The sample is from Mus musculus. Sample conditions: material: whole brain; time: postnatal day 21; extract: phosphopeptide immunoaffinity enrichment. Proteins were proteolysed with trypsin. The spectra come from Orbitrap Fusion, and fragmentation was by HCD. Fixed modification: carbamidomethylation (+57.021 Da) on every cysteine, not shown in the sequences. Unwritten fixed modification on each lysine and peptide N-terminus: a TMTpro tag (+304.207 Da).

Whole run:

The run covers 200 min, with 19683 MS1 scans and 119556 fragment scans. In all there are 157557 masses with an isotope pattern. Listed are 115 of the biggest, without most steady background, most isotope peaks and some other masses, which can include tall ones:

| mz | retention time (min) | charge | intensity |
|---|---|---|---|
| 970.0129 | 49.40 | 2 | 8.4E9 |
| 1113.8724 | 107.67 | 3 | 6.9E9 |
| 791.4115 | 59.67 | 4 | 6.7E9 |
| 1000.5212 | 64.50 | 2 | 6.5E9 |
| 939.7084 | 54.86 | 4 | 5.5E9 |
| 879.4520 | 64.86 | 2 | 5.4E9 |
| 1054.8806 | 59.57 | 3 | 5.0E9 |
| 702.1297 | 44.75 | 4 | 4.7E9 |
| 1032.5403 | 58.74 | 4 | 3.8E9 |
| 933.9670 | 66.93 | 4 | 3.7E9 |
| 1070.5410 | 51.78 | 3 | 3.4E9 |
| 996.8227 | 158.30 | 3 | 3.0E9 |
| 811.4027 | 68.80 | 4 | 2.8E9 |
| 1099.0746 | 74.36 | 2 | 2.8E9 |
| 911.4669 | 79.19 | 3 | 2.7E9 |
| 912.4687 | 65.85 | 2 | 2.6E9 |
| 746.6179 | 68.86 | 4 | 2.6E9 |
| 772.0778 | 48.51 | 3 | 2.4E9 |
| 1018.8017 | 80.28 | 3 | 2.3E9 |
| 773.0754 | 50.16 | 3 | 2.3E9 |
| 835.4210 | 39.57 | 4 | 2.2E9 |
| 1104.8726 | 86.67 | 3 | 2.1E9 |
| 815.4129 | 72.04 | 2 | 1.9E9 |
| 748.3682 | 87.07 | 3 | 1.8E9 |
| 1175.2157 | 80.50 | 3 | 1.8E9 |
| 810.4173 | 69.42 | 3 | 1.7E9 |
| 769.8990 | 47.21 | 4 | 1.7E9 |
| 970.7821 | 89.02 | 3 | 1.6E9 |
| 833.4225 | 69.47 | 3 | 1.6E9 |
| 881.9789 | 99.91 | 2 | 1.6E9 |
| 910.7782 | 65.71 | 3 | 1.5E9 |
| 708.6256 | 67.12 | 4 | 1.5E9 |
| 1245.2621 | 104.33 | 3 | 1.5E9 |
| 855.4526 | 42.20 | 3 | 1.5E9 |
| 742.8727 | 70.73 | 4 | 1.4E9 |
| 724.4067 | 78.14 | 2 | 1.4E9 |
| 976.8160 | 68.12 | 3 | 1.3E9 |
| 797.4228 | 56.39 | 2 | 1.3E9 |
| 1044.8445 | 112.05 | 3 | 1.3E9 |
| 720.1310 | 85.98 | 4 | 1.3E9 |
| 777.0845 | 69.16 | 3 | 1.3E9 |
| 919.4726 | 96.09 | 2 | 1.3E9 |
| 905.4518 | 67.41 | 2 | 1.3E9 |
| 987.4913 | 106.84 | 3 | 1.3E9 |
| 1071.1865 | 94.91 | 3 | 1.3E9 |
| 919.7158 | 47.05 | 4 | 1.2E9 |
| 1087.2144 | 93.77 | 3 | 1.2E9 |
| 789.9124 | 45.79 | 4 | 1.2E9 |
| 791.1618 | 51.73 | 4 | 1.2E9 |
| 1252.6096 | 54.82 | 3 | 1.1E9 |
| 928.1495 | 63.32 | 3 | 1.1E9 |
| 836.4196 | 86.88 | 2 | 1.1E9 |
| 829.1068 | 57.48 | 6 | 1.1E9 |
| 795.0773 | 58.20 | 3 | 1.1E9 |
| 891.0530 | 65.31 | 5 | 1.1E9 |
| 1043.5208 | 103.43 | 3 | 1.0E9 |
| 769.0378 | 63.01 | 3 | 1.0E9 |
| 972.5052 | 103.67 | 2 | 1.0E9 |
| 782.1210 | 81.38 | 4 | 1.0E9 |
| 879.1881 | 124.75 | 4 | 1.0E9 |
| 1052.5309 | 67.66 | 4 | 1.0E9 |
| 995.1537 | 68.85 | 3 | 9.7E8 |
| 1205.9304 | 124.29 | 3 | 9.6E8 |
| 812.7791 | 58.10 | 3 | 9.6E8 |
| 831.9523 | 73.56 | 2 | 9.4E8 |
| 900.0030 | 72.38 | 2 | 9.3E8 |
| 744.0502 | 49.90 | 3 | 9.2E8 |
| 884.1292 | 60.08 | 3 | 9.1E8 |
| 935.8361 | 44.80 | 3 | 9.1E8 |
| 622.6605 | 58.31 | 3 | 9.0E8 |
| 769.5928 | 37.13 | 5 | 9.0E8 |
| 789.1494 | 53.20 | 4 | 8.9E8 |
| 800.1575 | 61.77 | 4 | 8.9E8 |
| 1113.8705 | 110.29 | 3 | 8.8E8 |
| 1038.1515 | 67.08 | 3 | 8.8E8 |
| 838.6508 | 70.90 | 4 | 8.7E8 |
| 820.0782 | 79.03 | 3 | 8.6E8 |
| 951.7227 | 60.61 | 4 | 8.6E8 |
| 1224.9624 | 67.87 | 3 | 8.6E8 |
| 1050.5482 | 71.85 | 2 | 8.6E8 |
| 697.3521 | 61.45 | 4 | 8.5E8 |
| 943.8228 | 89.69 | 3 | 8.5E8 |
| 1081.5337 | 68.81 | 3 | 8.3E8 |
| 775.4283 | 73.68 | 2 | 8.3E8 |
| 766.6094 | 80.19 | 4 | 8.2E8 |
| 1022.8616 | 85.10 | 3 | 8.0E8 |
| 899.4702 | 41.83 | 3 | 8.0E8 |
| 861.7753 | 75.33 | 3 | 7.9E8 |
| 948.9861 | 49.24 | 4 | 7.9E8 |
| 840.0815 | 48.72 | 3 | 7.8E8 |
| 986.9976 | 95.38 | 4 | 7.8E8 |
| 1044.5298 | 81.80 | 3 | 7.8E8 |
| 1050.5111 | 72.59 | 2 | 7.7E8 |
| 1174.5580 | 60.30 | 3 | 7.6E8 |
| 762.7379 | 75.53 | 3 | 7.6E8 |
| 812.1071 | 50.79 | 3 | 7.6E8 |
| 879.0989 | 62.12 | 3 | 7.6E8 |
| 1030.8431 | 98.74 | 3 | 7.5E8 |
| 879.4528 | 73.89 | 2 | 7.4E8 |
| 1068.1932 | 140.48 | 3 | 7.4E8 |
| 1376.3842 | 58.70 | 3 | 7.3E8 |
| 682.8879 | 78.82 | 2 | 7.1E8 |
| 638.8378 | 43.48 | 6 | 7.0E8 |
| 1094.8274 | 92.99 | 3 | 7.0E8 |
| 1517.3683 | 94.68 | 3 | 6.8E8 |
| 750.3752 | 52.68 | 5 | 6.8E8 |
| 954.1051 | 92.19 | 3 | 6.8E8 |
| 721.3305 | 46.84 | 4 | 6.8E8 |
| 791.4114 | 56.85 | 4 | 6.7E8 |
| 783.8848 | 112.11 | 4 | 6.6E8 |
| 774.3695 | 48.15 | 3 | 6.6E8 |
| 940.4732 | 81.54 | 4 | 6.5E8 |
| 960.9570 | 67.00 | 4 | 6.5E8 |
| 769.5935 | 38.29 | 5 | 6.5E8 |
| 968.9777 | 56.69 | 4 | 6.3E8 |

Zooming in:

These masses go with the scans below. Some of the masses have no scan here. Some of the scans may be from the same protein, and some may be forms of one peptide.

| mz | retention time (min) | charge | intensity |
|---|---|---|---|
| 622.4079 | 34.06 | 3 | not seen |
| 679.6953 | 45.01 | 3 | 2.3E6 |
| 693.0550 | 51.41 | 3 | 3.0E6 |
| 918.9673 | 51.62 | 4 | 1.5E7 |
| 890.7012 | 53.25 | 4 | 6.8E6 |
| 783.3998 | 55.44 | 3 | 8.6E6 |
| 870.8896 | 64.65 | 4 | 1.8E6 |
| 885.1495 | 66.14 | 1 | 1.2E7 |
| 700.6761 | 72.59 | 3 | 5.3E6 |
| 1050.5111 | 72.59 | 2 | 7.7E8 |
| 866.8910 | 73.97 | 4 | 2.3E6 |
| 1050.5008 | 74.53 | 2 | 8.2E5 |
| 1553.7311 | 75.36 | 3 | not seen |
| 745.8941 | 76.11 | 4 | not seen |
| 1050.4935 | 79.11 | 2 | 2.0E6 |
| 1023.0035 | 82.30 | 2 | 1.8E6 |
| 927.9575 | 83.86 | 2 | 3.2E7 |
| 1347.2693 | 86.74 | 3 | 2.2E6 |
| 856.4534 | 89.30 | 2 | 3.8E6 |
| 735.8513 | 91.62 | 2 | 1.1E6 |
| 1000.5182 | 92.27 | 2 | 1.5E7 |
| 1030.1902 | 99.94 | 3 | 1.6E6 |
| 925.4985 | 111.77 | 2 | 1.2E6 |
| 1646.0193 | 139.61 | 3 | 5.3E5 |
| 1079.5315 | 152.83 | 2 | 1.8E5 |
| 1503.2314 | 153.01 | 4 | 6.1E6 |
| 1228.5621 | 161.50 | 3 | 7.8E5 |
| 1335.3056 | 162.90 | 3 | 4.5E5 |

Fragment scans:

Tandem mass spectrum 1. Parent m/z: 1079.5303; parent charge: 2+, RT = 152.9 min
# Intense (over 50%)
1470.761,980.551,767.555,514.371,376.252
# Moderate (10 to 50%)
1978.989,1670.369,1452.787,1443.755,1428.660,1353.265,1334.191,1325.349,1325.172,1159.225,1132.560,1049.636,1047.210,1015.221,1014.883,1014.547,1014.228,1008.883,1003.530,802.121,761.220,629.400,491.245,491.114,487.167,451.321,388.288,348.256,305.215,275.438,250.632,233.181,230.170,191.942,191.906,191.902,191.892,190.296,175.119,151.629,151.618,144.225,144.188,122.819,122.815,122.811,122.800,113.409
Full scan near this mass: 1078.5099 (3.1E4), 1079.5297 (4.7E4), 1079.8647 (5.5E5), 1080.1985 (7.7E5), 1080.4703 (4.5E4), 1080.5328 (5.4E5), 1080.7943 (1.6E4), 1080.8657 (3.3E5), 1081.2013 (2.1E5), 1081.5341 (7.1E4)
Suggested sequence: not identified

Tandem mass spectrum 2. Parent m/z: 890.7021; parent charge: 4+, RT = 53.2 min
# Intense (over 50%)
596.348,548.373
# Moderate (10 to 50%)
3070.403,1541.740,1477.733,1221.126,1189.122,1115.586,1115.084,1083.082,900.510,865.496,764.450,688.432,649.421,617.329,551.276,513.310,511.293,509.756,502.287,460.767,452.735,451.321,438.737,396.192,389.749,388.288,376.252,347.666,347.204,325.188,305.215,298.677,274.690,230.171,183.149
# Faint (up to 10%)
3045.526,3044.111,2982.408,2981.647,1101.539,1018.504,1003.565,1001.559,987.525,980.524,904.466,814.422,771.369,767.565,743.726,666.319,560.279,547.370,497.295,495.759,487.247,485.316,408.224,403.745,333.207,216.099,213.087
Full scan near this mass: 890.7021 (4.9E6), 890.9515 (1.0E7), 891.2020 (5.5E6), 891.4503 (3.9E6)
Suggested sequence: AHT(ph)PLNTPDPSAKPSTEM(ox)DTDTPK
Probability correct: 99%
Also possible: none
Protein: Histone-lysine N-methyltransferase SETD2 (Setd2, E9Q5F9)
Matched peaks: y2 = 548.373, b3-H3PO4 = 596.348, y15²⁺+i = 1115.586, b2 = 513.310, y3 = 649.421, b6²⁺ = 509.756, b7-H2O²⁺ = 551.276, b6-H3PO4²⁺ = 460.767, int(PSAK) = 688.432, int(PDPSAK) = 900.510, b3²⁺ = 347.666, y15²⁺ = 1115.084, b3-H3PO4²⁺ = 298.677, y1 = 451.321, y15-CH4SO²⁺ = 1083.082, y2²⁺ = 274.690, intact tag = 305.215, b5²⁺ = 452.735, b1 = 376.252, y17²⁺ = 1221.126, y11-CH4SO = 1477.733, y11 = 1541.740, b7-H3PO4²⁺ = 511.293, y5 = 865.496, int(PLN) = 325.188, y4 = 764.450, b4-H3PO4²⁺ = 347.204, b4²⁺ = 396.192, y17-CH4SO²⁺ = 1189.122, b9-H3PO4²⁺ = 617.329, b5-H3PO4²⁺ = 403.745, y15³⁺ = 743.726, b9²⁺ = 666.319, a2 = 485.316, b7-H2O = 1101.539, y11²⁺ = 771.369, b6 = 1018.504, y12²⁺ = 987.525, b7²⁺ = 560.279, int(PD) = 213.087, y6 = 980.524, b5 = 904.466, y17³⁺ = 814.422, int(NT) = 216.099

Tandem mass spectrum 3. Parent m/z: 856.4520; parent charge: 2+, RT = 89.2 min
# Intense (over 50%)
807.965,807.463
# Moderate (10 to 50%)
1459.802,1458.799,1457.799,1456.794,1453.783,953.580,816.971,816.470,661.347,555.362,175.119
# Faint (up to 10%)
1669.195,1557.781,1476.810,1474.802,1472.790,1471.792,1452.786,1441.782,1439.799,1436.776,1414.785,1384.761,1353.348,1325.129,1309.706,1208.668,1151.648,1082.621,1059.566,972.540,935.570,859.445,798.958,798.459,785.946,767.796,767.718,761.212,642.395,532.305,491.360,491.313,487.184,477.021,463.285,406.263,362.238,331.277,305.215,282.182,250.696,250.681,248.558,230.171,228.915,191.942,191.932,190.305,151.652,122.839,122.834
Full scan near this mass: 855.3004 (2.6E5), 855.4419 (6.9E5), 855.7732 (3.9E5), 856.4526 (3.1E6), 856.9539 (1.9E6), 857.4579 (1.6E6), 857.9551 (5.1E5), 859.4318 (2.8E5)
Suggested sequence: TGS(ph)EPTLSPALVR
Probability correct: 99%
Also possible: none
Protein: Breast cancer anti-estrogen resistance protein 3 homolog (Bcar3, Q9QZK2)
Matched peaks: p-H3PO4²⁺+i = 807.965, p-H3PO4²⁺ = 807.463, y9 = 953.580, b4-H3PO4 = 661.347, y1 = 175.119, y5 = 555.362, b3-H3PO4 = 532.305, y10 = 1082.621, y12-H3PO4 = 1208.668, y6 = 642.395, b1 = 406.263, intact tag = 305.215, b8-H3PO4 = 1059.566, b12-H3PO4 = 1439.799, int(PAL) = 282.182, b2 = 463.285, y11-H3PO4 = 1151.648, b6-H3PO4 = 859.445, b7-H3PO4 = 972.540, y9-H2O = 935.570

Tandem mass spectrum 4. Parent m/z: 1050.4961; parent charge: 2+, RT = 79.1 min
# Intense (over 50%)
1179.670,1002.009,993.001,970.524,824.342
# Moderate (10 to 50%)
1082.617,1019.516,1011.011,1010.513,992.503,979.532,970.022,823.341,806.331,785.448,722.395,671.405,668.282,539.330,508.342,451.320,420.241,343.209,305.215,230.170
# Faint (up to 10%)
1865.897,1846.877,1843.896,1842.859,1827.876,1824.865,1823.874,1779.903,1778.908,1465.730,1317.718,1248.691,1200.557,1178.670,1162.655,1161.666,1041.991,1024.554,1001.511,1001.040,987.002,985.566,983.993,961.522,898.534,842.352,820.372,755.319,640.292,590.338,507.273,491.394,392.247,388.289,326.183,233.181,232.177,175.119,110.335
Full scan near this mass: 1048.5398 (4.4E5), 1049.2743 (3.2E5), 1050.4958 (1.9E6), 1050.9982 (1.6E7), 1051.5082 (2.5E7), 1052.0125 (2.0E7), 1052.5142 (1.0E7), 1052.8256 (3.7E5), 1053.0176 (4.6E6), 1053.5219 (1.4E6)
Suggested sequence: DSCSS(ph)PPSLNYGK
Probability correct: 95%
Also possible: DSCS(ph)SPPSLNYGK (5%)
Protein: Protein Shroom2 (Shroom2, A2ALU4)
Matched peaks, assuming the first: y8 = 1179.670, y2 = 508.342, b1 = 420.241, y4 = 785.448, y3 = 671.405, y7 = 1082.617, y1 = 451.320, intact tag = 305.215, p-H3PO4²⁺ = 1001.511, y8²⁺ = 590.338, y5 = 898.534, y6 = 985.566, b2 = 507.273, y8-H2O = 1161.666, y9-H3PO4 = 1248.691, p-NH3²⁺ = 1041.991, a1 = 392.247

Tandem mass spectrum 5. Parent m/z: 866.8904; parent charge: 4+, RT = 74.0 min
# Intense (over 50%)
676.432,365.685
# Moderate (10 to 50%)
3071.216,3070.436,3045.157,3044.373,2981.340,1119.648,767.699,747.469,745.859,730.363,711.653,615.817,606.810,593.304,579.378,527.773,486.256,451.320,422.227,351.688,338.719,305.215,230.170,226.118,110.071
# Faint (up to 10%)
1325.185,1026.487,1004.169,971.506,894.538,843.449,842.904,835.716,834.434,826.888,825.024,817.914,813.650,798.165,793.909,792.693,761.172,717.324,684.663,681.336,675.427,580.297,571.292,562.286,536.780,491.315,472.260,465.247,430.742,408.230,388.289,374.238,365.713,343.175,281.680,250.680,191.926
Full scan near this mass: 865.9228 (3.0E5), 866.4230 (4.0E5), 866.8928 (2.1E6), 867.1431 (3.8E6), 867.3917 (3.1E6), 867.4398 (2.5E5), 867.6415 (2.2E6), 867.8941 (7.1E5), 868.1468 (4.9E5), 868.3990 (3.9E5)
Suggested sequence: CQHLQTSAMETS(ph)RS(ph)PS(ph)PQFAPQK
Probability correct: 55%
Also possible: CQHLQTSAMET(ph)SRS(ph)PS(ph)PQFAPQK (25%); CQHLQTSAMET(ph)S(ph)RSPS(ph)PQFAPQK (5%); CQHLQTSAMET(ph)S(ph)RS(ph)PSPQFAPQK (5%)
Protein: Protein Shroom2 (Shroom2, A2ALU4)
Matched peaks, assuming the first: y3 = 676.432, b3²⁺ = 365.685, b5²⁺ = 486.256, y3²⁺ = 338.719, y1 = 451.320, b4²⁺ = 422.227, b2 = 593.304, immonium H = 110.071, b3 = 730.363, y4 = 747.469, y7 = 1119.648, y2 = 579.378, b8²⁺ = 615.817, b6-H2O²⁺ = 527.773, b8-H2O²⁺ = 606.810, b10²⁺ = 745.859, int(PQ) = 226.118, intact tag = 305.215, b6²⁺ = 536.780, b4 = 843.449, b7-H2O²⁺ = 571.292, y5 = 894.538, b7²⁺ = 580.297, b5 = 971.506, y4²⁺ = 374.238, b1 = 465.247, b9²⁺ = 681.336, y2-NH3²⁺ = 281.680

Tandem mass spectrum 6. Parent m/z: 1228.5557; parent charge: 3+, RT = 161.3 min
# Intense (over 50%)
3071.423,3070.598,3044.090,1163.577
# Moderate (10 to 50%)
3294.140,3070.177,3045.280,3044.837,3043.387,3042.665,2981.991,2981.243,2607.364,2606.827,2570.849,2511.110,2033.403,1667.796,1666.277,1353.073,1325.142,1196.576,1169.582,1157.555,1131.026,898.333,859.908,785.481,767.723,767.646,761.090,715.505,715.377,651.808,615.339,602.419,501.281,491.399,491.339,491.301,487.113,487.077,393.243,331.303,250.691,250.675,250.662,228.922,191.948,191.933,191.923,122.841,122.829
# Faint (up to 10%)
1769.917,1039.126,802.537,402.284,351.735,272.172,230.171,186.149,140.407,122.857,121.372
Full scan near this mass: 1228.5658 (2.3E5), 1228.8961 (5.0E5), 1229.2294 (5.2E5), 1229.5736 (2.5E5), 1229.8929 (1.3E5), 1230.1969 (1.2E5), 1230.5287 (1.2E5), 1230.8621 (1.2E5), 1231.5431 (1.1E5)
Suggested sequence: LLALSNES(ph)DS(ph)EENVCEAELDTDLFPRPR
Probability correct: 70%
Also possible: LLALS(ph)NES(ph)DSEENVCEAELDTDLFPRPR (10%); LLALS(ph)NESDS(ph)EENVCEAELDTDLFPRPR (10%)
Protein: DDB1- and CUL4-associated factor 5 (Dcaf5, Q80T85)
Matched peaks, assuming the first: y8²⁺ = 501.281, y6²⁺ = 393.243, b4 = 715.505, y10²⁺ = 615.339, y14²⁺ = 859.908, y12²⁺ = 715.377, y6 = 785.481, b3 = 602.419, b5 = 802.537, y2 = 272.172

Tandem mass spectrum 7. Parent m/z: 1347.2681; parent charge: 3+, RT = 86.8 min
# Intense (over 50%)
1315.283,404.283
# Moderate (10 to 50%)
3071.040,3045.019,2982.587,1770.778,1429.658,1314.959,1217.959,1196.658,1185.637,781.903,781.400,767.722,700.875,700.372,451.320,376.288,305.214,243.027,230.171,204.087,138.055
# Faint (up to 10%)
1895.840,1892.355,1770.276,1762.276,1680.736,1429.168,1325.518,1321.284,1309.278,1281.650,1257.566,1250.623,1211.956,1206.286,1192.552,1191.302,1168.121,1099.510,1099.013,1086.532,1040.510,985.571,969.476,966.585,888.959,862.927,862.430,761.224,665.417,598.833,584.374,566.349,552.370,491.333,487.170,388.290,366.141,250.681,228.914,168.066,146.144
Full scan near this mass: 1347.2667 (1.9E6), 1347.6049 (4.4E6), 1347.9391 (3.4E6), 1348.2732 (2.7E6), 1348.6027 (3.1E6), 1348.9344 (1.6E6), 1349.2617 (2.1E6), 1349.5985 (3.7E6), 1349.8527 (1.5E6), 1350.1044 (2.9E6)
Suggested sequence: VPT(ph)EEEDGSSLEADMECPNQRPTESSDVDK
Probability correct: 85%
Also possible: none of these (15%)
Protein: Heat shock protein 105 kDa (Hsph1, Q61699)
Matched peaks: b1 = 404.283, y1 = 451.320, a1 = 376.288, intact tag = 305.214, y16²⁺+i = 1099.510, y3 = 665.417, b7-H3PO4 = 1086.532, b3-H3PO4 = 584.374, y13²⁺ = 888.959, y9 = 1281.650, y16²⁺ = 1099.013, y2 = 566.349

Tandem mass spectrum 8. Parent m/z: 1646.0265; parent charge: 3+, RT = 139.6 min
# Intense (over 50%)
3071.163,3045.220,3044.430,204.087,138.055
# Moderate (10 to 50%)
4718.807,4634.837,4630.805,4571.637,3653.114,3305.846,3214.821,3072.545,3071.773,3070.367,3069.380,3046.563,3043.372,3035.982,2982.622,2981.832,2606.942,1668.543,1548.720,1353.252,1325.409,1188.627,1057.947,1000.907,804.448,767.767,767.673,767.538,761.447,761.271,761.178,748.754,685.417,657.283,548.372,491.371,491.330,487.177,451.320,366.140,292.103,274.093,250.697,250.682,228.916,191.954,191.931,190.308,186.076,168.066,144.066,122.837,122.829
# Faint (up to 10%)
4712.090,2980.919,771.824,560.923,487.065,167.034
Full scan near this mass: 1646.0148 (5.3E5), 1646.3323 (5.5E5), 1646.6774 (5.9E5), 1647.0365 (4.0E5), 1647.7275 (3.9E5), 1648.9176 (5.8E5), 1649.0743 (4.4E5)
Suggested sequence: unknown

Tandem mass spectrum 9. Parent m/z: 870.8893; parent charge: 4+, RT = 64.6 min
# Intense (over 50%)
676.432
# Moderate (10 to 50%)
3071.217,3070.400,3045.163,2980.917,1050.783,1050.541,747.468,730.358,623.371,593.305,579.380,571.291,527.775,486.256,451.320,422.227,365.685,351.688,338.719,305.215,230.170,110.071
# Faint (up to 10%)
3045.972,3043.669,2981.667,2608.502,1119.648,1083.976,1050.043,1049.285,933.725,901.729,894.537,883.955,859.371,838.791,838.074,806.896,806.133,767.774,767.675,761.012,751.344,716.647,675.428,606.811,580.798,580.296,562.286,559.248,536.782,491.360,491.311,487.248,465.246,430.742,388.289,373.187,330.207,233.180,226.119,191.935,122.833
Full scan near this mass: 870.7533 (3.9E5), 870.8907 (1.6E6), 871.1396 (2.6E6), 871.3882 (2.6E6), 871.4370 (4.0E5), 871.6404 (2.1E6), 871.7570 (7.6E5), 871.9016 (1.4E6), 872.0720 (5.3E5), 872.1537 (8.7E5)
Suggested sequence: CQHLQTS(ph)AM(ox)ETSRS(ph)PS(ph)PQFAPQK
Probability correct: 25%
Also possible: CQHLQT(ph)SAM(ox)ETSRS(ph)PS(ph)PQFAPQK (20%); CQHLQTS(ph)AM(ox)ETS(ph)RS(ph)PSPQFAPQK (10%); CQHLQTS(ph)AM(ox)ETS(ph)RSPS(ph)PQFAPQK (10%); none of these (35%)
Protein: Protein Shroom2 (Shroom2, A2ALU4), if the peptide is right
Matched peaks, assuming the first: y3 = 676.432, b3²⁺ = 365.685, b5²⁺ = 486.256, y1 = 451.320, y3²⁺ = 338.719, y4 = 747.468, immonium H = 110.071, b4²⁺ = 422.227, b3 = 730.358, y2 = 579.380, intact tag = 305.215, b2 = 593.305, b7-H3PO4²⁺ = 571.291, b6-H2O²⁺ = 527.775, int(PQ) = 226.119, y7 = 1119.648, b6²⁺ = 536.782, b8-H3PO4²⁺ = 606.811, y5 = 894.537, b1 = 465.246, y3-NH3²⁺ = 330.207, int(PQF) = 373.187

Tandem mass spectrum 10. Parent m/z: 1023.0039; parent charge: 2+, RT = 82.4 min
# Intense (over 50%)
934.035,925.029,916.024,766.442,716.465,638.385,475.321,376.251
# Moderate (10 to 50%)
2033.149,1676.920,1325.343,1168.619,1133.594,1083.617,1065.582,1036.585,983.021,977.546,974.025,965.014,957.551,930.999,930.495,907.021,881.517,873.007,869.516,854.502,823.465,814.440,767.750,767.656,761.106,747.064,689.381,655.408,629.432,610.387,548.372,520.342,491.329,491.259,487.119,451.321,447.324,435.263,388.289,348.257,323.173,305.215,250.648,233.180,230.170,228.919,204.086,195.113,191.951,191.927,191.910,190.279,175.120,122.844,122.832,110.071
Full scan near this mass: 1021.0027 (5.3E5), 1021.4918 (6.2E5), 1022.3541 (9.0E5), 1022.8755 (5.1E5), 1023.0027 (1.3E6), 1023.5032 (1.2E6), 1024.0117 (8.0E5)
Suggested sequence: AVYQGPGSS(ph)PVKS(ph)
Probability correct: 95%
Also possible: AVYQGPGS(ph)SPVKS(ph) (5%)
Protein: Catechol O-methyltransferase (Comt, O88587)
Matched peaks, assuming the first: b1 = 376.251, b2 = 475.321, b4 = 766.442, y4-H3PO4 = 716.465, b3 = 638.385, intact tag = 305.215, y2-H3PO4 = 520.342, b9-H3PO4 = 1133.594, p-H3PO4²⁺ = 974.025, b5 = 823.465, y4 = 814.440, b7 = 977.546, b12²⁺+i = 930.999, a2 = 447.324, b12-H3PO4²⁺ = 881.517, int(PVK) = 629.432, a1 = 348.257, b12²⁺ = 930.495, a3 = 610.387

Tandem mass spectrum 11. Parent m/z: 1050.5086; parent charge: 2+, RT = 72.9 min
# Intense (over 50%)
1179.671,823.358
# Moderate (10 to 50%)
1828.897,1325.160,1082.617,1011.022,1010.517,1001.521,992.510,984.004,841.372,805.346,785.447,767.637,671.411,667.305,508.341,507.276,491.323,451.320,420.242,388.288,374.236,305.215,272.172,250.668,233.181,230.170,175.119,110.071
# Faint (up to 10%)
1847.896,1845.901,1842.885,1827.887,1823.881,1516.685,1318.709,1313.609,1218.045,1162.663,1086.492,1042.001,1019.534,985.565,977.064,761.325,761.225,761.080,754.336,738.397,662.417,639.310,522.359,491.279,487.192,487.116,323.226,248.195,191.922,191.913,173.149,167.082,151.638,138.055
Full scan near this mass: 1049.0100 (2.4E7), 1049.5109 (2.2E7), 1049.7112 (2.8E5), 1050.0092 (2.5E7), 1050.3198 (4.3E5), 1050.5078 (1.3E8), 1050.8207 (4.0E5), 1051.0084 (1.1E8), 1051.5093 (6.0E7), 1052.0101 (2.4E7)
The same precursor as scan 4, but 6 min earlier. Shared peaks include that scan's b2, y1, y2, y3, y4, y6, y7 and y8.
Suggested sequence: DSCSS(ph)PPSLNYGK
Probability correct: 98%
Also possible: none
Protein: Protein Shroom2 (Shroom2, A2ALU4)
Matched peaks: b5-H3PO4 = 823.358, y8 = 1179.671, p-H3PO4²⁺ = 1001.521, b1 = 420.242, y4 = 785.447, intact tag = 305.215, y2 = 508.341, y1 = 451.320, y3 = 671.411, b3 = 667.305, y7 = 1082.617, b2 = 507.276, a3 = 639.310, y6 = 985.565, b4 = 754.336

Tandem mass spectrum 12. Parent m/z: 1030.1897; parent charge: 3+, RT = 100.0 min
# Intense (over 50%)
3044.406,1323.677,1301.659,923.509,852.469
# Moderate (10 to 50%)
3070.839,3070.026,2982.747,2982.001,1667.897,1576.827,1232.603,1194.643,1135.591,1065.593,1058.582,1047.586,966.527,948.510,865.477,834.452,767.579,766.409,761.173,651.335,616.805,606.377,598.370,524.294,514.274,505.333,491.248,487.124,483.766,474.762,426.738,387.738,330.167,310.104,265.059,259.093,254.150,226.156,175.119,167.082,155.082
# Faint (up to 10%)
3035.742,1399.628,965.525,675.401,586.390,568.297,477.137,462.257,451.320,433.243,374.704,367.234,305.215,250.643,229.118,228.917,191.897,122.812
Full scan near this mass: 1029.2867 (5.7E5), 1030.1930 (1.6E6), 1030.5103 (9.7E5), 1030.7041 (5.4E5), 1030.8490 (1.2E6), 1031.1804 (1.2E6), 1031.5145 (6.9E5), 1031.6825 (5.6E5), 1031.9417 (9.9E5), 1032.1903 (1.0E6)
Suggested sequence: TVTCVTVEEPGVLPS(ph)PDAPQITTHR
Probability correct: 99%
Also possible: none
Protein: PHD and RING finger domain-containing protein 1 (Phrf1, A6H619)
Matched peaks: y12-H3PO4 = 1301.659, y7 = 852.469, b9 = 1323.677, y8 = 923.509, b5 = 865.477, b6 = 966.527, b4 = 766.409, y12-H3PO4²⁺ = 651.335, b8 = 1194.643, int(PGV) = 254.150, y10 = 1135.591, b7 = 1065.593, int(PG) = 155.082, b3 = 606.377, b7-H2O = 1047.586, b6-H2O = 948.510, b2 = 505.333, y1 = 175.119, y4 = 514.274, y16-H3PO4 = 1667.897, y7²⁺ = 426.738, int(PS(ph)) = 265.059, y7-H2O = 834.452, b12 = 1576.827, int(EE) = 259.093, int(TVE) = 330.167, int(PS(ph)PD) = 477.137, y10²⁺ = 568.297, intact tag = 305.215, y8²⁺ = 462.257, int(VE) = 229.118, int(PGVL) = 367.234, y12 = 1399.628

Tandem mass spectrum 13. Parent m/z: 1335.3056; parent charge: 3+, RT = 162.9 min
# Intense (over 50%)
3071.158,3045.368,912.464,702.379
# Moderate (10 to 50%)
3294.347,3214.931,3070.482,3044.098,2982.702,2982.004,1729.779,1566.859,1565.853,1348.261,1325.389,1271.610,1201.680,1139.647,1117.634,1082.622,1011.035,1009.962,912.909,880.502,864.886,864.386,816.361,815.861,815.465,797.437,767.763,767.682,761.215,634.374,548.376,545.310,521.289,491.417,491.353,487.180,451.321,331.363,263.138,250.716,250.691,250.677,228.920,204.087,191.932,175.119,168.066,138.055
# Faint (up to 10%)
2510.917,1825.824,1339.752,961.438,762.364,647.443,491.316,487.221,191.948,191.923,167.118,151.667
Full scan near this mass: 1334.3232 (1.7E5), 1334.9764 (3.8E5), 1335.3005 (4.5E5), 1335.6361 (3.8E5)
Suggested sequence: SEIYDPFDPTGSDSS(ph)PPSSSPESLGPGLLPSEITR isolated at M+1
Probability correct: 55%
Also possible: SEIYDPFDPTGSDS(ph)SPPSSSPESLGPGLLPSEITR isolated at M+1 (10%); SEIYDPFDPTGS(ph)DSSPPSSSPESLGPGLLPSEITR isolated at M+1 (10%); SEIYDPFDPT(ph)GSDSSPPSSSPESLGPGLLPSEITR isolated at M+1 (5%); none of these (20%)
Protein: PHD and RING finger domain-containing protein 1 (Phrf1, A6H619), if the peptide is right
Matched peaks, assuming the first: b5 = 912.464, y6 = 702.379, b8 = 1271.610, y11 = 1139.647, y10 = 1082.622, y7 = 815.465, y20²⁺ = 1011.035, y15+i = 1566.859, y15 = 1565.853, y1 = 175.119, b4 = 797.437, b2 = 521.289, b3 = 634.374, y13 = 1339.752

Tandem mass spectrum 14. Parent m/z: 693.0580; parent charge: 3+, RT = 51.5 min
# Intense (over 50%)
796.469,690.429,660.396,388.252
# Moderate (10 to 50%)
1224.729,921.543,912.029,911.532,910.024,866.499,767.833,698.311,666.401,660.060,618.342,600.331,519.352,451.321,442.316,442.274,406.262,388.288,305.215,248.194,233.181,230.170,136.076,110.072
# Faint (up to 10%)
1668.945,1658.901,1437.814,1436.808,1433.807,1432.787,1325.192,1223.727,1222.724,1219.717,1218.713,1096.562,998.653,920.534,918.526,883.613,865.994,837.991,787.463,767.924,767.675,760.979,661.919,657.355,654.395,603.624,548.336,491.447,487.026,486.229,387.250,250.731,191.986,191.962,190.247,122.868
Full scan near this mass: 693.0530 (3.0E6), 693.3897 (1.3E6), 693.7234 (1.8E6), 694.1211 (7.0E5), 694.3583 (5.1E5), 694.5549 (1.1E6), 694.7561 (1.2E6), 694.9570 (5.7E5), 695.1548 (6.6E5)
Suggested sequence: T(ph)PN(deam)GPNIDKK
Probability correct: 90%
Also possible: none
Protein: Heat shock protein 105 kDa (Hsph1, Q61699)
Matched peaks: y7²⁺ = 690.429, p-H3PO4³⁺ = 660.396, y9²⁺ = 796.469, y1 = 451.321, intact tag = 305.215, b3-H3PO4 = 600.331, y2²⁺ = 442.316, b3 = 698.311, b8-H3PO4 = 1096.562, y6²⁺ = 661.919, y9-H2O²⁺ = 787.463, y3 = 998.653, b1 = 486.229, b4-H3PO4 = 657.355

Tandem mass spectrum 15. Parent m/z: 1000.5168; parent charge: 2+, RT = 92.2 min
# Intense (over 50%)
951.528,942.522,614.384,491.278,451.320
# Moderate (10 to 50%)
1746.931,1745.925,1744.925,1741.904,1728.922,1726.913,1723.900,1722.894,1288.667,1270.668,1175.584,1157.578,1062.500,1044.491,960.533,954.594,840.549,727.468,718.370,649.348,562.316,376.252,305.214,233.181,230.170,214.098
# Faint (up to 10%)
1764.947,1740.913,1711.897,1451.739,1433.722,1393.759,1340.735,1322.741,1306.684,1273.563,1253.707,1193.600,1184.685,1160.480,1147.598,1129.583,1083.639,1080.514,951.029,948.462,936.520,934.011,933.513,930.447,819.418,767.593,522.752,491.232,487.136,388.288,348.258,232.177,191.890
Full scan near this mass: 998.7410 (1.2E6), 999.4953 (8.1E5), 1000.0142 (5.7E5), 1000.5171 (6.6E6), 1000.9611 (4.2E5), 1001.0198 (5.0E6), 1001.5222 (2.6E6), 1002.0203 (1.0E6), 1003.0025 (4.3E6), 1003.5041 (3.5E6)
Suggested sequence: ADASS(ph)TENILYK
Probability correct: 95%
Also possible: none
Protein: Protein Shroom2 (Shroom2, A2ALU4)
Matched peaks: p-H3PO4²⁺ = 951.528, y1 = 451.320, b2 = 491.278, y2 = 614.384, y3 = 727.468, b3 = 562.316, intact tag = 305.214, b1 = 376.252, b5-H3PO4 = 718.370, b4 = 649.348, b9-H3PO4 = 1175.584, y5 = 954.594, y4 = 840.549, b10-H3PO4 = 1288.667, b8-H3PO4 = 1062.500, a1 = 348.258, b8 = 1160.480, b11-H3PO4 = 1451.739, b9 = 1273.563, b6-H3PO4 = 819.418, y8-H3PO4 = 1253.707, y7 = 1184.685, b7-H3PO4 = 948.462, y9-H3PO4 = 1340.735, y6 = 1083.639

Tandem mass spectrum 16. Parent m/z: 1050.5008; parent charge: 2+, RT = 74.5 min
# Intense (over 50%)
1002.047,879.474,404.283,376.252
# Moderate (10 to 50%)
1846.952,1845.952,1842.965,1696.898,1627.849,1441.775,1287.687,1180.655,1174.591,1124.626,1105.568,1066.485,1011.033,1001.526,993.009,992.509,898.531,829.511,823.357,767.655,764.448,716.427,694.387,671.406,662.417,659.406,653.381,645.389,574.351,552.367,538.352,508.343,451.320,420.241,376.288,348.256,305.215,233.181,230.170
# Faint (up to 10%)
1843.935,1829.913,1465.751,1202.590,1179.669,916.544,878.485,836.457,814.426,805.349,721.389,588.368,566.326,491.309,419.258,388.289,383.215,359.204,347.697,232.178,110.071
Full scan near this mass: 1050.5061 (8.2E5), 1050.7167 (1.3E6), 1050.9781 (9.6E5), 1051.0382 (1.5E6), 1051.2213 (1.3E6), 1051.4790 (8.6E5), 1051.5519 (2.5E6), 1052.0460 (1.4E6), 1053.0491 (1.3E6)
Same precursor as scan 4, but 5 min earlier. Shared peaks include that scan's b1, y1, y2, y3, y5 and y8.
Suggested sequence: DSCSS(ph)PPSLNYGK
Probability correct: 65%
Also possible: DSCS(ph)SPPSLNYGK (20%); none of these (15%)
Protein: Protein Shroom2 (Shroom2, A2ALU4)
Matched peaks, assuming the first: intact tag = 305.215, y5 = 898.531, b5-H3PO4 = 823.357, y1 = 451.320, b1 = 420.241, y3 = 671.406, y2 = 508.343, y8 = 1179.669

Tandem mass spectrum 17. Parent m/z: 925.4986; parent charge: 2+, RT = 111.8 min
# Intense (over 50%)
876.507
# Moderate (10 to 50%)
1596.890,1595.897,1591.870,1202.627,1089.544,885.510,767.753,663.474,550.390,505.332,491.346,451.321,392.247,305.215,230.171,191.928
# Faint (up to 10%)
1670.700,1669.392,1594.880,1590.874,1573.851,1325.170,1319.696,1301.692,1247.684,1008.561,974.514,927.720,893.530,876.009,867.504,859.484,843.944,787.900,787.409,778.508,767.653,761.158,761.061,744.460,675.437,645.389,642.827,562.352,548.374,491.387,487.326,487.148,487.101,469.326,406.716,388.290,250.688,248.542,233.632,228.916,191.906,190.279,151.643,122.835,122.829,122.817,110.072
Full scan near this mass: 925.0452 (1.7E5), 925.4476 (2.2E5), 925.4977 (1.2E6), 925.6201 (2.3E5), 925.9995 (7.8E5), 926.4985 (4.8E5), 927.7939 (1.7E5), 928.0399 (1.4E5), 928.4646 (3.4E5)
Suggested sequence: SLGLS(ph)DDDIVK
Probability correct: 99%
Also possible: none
Protein: Leucine--tRNA ligase, cytoplasmic (Lars1, Q8BMJ2)
Matched peaks: p-H3PO4²⁺ = 876.507, y1 = 451.321, y3 = 663.474, intact tag = 305.215, b8-H3PO4 = 1089.544, y2 = 550.390, b1 = 392.247, b9-H3PO4 = 1202.627, b2 = 505.332, b10-H3PO4 = 1301.692, y4 = 778.508, b3 = 562.352, b6-H3PO4 = 859.484, b7-H3PO4 = 974.514, y9-H3PO4 = 1247.684, y5 = 893.530, b4 = 675.437, y6 = 1008.561, b2-H2O = 487.326, b5-H3PO4 = 744.460

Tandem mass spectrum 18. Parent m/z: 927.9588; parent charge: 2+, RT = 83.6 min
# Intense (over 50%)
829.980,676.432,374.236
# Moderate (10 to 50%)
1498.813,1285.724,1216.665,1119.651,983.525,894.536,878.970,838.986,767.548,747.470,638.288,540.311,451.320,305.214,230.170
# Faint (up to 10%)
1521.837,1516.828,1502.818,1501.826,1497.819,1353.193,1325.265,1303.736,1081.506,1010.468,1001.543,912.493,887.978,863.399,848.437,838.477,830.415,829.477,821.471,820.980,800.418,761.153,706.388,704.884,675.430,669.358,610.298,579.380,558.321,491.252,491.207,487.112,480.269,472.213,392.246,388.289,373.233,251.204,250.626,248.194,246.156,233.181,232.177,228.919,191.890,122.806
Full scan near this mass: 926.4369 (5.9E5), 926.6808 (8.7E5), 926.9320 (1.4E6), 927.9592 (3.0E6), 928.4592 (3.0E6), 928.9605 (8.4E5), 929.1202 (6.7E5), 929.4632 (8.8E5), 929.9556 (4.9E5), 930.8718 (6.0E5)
Suggested sequence: S(ph)PS(ph)PQFAPQK
Probability correct: 99%
Also possible: none
Protein: Protein Shroom2 (Shroom2, A2ALU4)
Matched peaks: y3 = 676.432, y7 = 1119.651, y4 = 747.470, b3-H3PO4 = 638.288, y1 = 451.320, p-H3PO4²⁺ = 878.970, intact tag = 305.214, y9-H3PO4 = 1285.724, y5 = 894.536, b7-H3PO4 = 1081.506, b6-H3PO4 = 1010.468, y2 = 579.380, b1 = 472.213, b5-H3PO4 = 863.399

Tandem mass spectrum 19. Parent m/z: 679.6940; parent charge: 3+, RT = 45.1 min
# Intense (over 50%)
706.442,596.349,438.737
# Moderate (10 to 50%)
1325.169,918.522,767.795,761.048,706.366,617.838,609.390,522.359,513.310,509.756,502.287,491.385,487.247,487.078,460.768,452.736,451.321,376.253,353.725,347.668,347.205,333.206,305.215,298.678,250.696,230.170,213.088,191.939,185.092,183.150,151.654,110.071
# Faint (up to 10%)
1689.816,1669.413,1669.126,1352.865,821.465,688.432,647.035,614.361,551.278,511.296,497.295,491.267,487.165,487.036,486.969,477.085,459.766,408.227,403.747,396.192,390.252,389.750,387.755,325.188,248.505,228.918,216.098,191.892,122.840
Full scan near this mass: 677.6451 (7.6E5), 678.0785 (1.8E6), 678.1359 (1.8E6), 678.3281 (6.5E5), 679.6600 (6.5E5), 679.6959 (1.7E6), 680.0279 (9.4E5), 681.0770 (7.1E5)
Compared with scan 2, this peptide measures about 1522.72 Da lighter. The peaks in common include that scan's b1, b2, b3²⁺, b4²⁺, b5²⁺, b6²⁺ and y1. Shifted by that mass, divided by the ion's charge: that scan's y15²⁺ to 353.725 (y4²⁺ here), y17²⁺ to 459.766 (y6²⁺ here).
Suggested sequence: AHT(ph)PLNTPDPSAK
Probability correct: 99%
Also possible: none
Protein: Histone-lysine N-methyltransferase SETD2 (Setd2, E9Q5F9)
Matched peaks: y4 = 706.442, b3-H3PO4 = 596.349, y4²⁺ = 353.725, y1 = 451.321, b6-H3PO4²⁺ = 460.768, y6 = 918.522, y2 = 522.359, b2 = 513.310, y3 = 609.390, immonium H = 110.071, b3-H3PO4²⁺ = 298.678, b1 = 376.253, b3²⁺ = 347.668, b4-H3PO4²⁺ = 347.205, int(PS) = 185.092, intact tag = 305.215, b5²⁺ = 452.736, b6²⁺ = 509.756, int(PD) = 213.088, b7-H2O²⁺ = 551.278, b5-H3PO4²⁺ = 403.747, int(NT) = 216.098, y5 = 821.465, b4²⁺ = 396.192, b7-H3PO4²⁺ = 511.296, int(PLN) = 325.188, p-H3PO4³⁺ = 647.035, y4-H2O = 688.432, y6²⁺ = 459.766

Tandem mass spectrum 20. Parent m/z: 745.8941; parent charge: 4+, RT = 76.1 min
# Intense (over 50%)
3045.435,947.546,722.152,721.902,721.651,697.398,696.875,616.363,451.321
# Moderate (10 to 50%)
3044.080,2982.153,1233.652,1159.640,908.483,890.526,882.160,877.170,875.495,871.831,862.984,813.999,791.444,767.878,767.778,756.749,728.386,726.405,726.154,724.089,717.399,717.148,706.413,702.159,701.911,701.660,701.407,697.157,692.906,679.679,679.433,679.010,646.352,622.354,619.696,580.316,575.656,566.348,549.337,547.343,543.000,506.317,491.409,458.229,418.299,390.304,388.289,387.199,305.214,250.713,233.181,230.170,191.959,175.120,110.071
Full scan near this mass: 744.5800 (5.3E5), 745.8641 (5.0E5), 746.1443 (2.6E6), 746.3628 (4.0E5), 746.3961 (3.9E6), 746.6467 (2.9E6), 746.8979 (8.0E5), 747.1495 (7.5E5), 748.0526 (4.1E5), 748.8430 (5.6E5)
Suggested sequence: IES(ph)PKLERT(ph)PNGPNIDK
Probability correct: 99%
Also possible: none
Protein: Heat shock protein 105 kDa (Hsph1, Q61699)
Matched peaks: b3-H3PO4 = 616.363, y6 = 947.546, y1 = 451.321, y2 = 566.348, intact tag = 305.214, b1 = 418.299, y3 = 679.433, y5 = 890.526, a1 = 390.304, b2 = 547.343, b9-H3PO4²⁺ = 862.984, b5²⁺ = 622.354

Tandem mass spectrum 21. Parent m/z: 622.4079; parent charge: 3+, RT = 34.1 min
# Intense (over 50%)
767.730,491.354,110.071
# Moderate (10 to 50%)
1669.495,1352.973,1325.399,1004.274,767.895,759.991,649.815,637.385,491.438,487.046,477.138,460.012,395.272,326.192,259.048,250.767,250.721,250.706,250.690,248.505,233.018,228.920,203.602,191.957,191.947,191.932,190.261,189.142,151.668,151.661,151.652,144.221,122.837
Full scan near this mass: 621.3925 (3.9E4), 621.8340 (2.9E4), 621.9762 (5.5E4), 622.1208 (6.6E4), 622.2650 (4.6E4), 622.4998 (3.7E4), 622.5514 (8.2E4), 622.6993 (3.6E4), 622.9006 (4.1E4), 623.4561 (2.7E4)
Suggested sequence: no confident match

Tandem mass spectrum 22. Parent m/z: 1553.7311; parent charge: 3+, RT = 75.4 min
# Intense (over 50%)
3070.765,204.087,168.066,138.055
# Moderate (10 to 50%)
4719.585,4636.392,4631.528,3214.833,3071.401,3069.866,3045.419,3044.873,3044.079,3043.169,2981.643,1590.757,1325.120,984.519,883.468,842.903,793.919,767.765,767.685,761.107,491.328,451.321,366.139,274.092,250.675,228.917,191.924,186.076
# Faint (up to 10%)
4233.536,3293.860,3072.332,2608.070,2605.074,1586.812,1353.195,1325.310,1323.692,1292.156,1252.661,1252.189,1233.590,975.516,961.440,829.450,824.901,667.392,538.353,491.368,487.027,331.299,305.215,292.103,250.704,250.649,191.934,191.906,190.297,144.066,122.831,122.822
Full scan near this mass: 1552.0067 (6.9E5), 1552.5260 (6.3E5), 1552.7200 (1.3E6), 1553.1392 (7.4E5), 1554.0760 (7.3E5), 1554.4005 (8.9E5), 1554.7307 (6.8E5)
Suggested sequence: NIQQDNSEAGTQPQVQTDGQQTSQSPPS(ph)PELTSEESK
Probability correct: 90%
Also possible: none
Protein: Heat shock protein 105 kDa (Hsph1, Q61699)
Matched peaks: y12²⁺ = 842.903, y12-H3PO4²⁺ = 793.919, y6 = 984.519, y1 = 451.321, y5 = 883.468, b12 = 1590.757, y2 = 538.353, y3 = 667.392, y12-H3PO4 = 1586.812, b8 = 1233.590, intact tag = 305.215, y9 = 1323.692

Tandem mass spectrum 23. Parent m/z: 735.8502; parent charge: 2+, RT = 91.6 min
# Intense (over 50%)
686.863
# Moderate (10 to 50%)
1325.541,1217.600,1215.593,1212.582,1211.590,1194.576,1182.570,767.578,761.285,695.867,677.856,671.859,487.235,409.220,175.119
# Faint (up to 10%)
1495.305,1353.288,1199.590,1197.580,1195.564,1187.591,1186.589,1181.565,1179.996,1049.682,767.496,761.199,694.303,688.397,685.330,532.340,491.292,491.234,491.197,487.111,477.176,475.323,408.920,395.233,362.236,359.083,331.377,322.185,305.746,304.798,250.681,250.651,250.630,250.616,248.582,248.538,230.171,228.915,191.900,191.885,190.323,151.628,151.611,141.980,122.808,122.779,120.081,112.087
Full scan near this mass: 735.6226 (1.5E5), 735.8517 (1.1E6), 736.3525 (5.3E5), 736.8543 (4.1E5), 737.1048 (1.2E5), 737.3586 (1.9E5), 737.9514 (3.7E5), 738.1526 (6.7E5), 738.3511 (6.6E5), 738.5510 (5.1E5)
Suggested sequence: GIGSS(ph)FESFR
Probability correct: 60%
Also possible: GIGS(ph)SFESFR (40%)
Protein: PHD and RING finger domain-containing protein 1 (Phrf1, A6H619)
Matched peaks, assuming the first: p-H3PO4²⁺ = 686.863, y1 = 175.119, y3 = 409.220, immonium F = 120.081, b5-H3PO4 = 688.397, y5 = 685.330, b3 = 532.340, b1 = 362.236, y2 = 322.185, immonium R-NH3 = 112.087, b2 = 475.323

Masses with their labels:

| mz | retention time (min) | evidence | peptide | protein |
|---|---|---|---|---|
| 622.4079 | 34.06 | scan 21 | unknown | - |
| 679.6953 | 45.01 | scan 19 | AHT(ph)PLNTPDPSAK | Setd2 |
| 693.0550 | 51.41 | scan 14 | T(ph)PN(deam)GPNIDKK | Hsph1 |
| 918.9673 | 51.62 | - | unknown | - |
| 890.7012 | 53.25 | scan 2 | AHT(ph)PLNTPDPSAKPSTEM(ox)DTDTPK | Setd2 |
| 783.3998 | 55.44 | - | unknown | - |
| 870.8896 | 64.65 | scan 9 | CQHLQTS(ph)AM(ox)ETSRS(ph)PS(ph)PQFAPQK (only a guess) | Shroom2, if the peptide is right |
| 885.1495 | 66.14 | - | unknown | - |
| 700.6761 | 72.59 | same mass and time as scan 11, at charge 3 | DSCSS(ph)PPSLNYGK | Shroom2 |
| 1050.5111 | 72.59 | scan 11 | DSCSS(ph)PPSLNYGK | Shroom2 |
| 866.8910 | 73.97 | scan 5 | CQHLQTSAMETS(ph)RS(ph)PS(ph)PQFAPQK (site uncertain) | Shroom2 |
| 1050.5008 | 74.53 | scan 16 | DSCSS(ph)PPSLNYGK (site uncertain) | Shroom2 |
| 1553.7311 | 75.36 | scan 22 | NIQQDNSEAGTQPQVQTDGQQTSQSPPS(ph)PELTSEESK | Hsph1 |
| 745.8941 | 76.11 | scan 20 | IES(ph)PKLERT(ph)PNGPNIDK | Hsph1 |
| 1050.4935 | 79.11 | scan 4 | DSCSS(ph)PPSLNYGK (site uncertain) | Shroom2 |
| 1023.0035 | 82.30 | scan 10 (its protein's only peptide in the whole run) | AVYQGPGSS(ph)PVKS(ph) (site uncertain) | Comt (rests on one peptide) |
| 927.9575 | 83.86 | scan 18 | S(ph)PS(ph)PQFAPQK | Shroom2 |
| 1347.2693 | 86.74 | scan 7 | VPT(ph)EEEDGSSLEADMECPNQRPTESSDVDK | Hsph1 |
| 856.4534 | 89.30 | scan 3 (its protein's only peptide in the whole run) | TGS(ph)EPTLSPALVR | Bcar3 (rests on one peptide) |
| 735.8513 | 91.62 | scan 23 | GIGSS(ph)FESFR (site uncertain) | Phrf1 |
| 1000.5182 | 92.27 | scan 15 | ADASS(ph)TENILYK | Shroom2 |
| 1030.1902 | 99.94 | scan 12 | TVTCVTVEEPGVLPS(ph)PDAPQITTHR | Phrf1 |
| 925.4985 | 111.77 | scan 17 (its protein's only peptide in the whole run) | SLGLS(ph)DDDIVK | Lars1 (rests on one peptide) |
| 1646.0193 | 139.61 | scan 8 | unknown | - |
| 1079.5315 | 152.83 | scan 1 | unknown | - |
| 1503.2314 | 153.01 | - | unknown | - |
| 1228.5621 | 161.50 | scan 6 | LLALSNES(ph)DS(ph)EENVCEAELDTDLFPRPR (site uncertain) | Dcaf5 |
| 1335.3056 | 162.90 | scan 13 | SEIYDPFDPTGSDSS(ph)PPSSSPESLGPGLLPSEITR isolated at M+1 (uncertain) | Phrf1, if the peptide is right |

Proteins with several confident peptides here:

- Scans 2 and 19: 2 peptides of Histone-lysine N-methyltransferase SETD2 (Setd2, E9Q5F9). These scans cover residues 1825-1848 of its 2537 residues.
- Scans 4, 5, 11, 15, 16 and 18: 4 peptides of Protein Shroom2 (Shroom2, A2ALU4). These scans cover residues 232-243, 1028-1050 and 1161-1173 of its 1481 residues. Scan 9 may belong here too.
- Scans 7, 14, 20 and 22: 4 peptides of Heat shock protein 105 kDa (Hsph1, Q61699). These scans cover residues 501-567 and 808-825 of its 858 residues.
- Scans 12 and 23: 2 peptides of PHD and RING finger domain-containing protein 1 (Phrf1, A6H619). These scans cover residues 769-778 and 968-992 of its 1682 residues. Scan 13 may belong here too.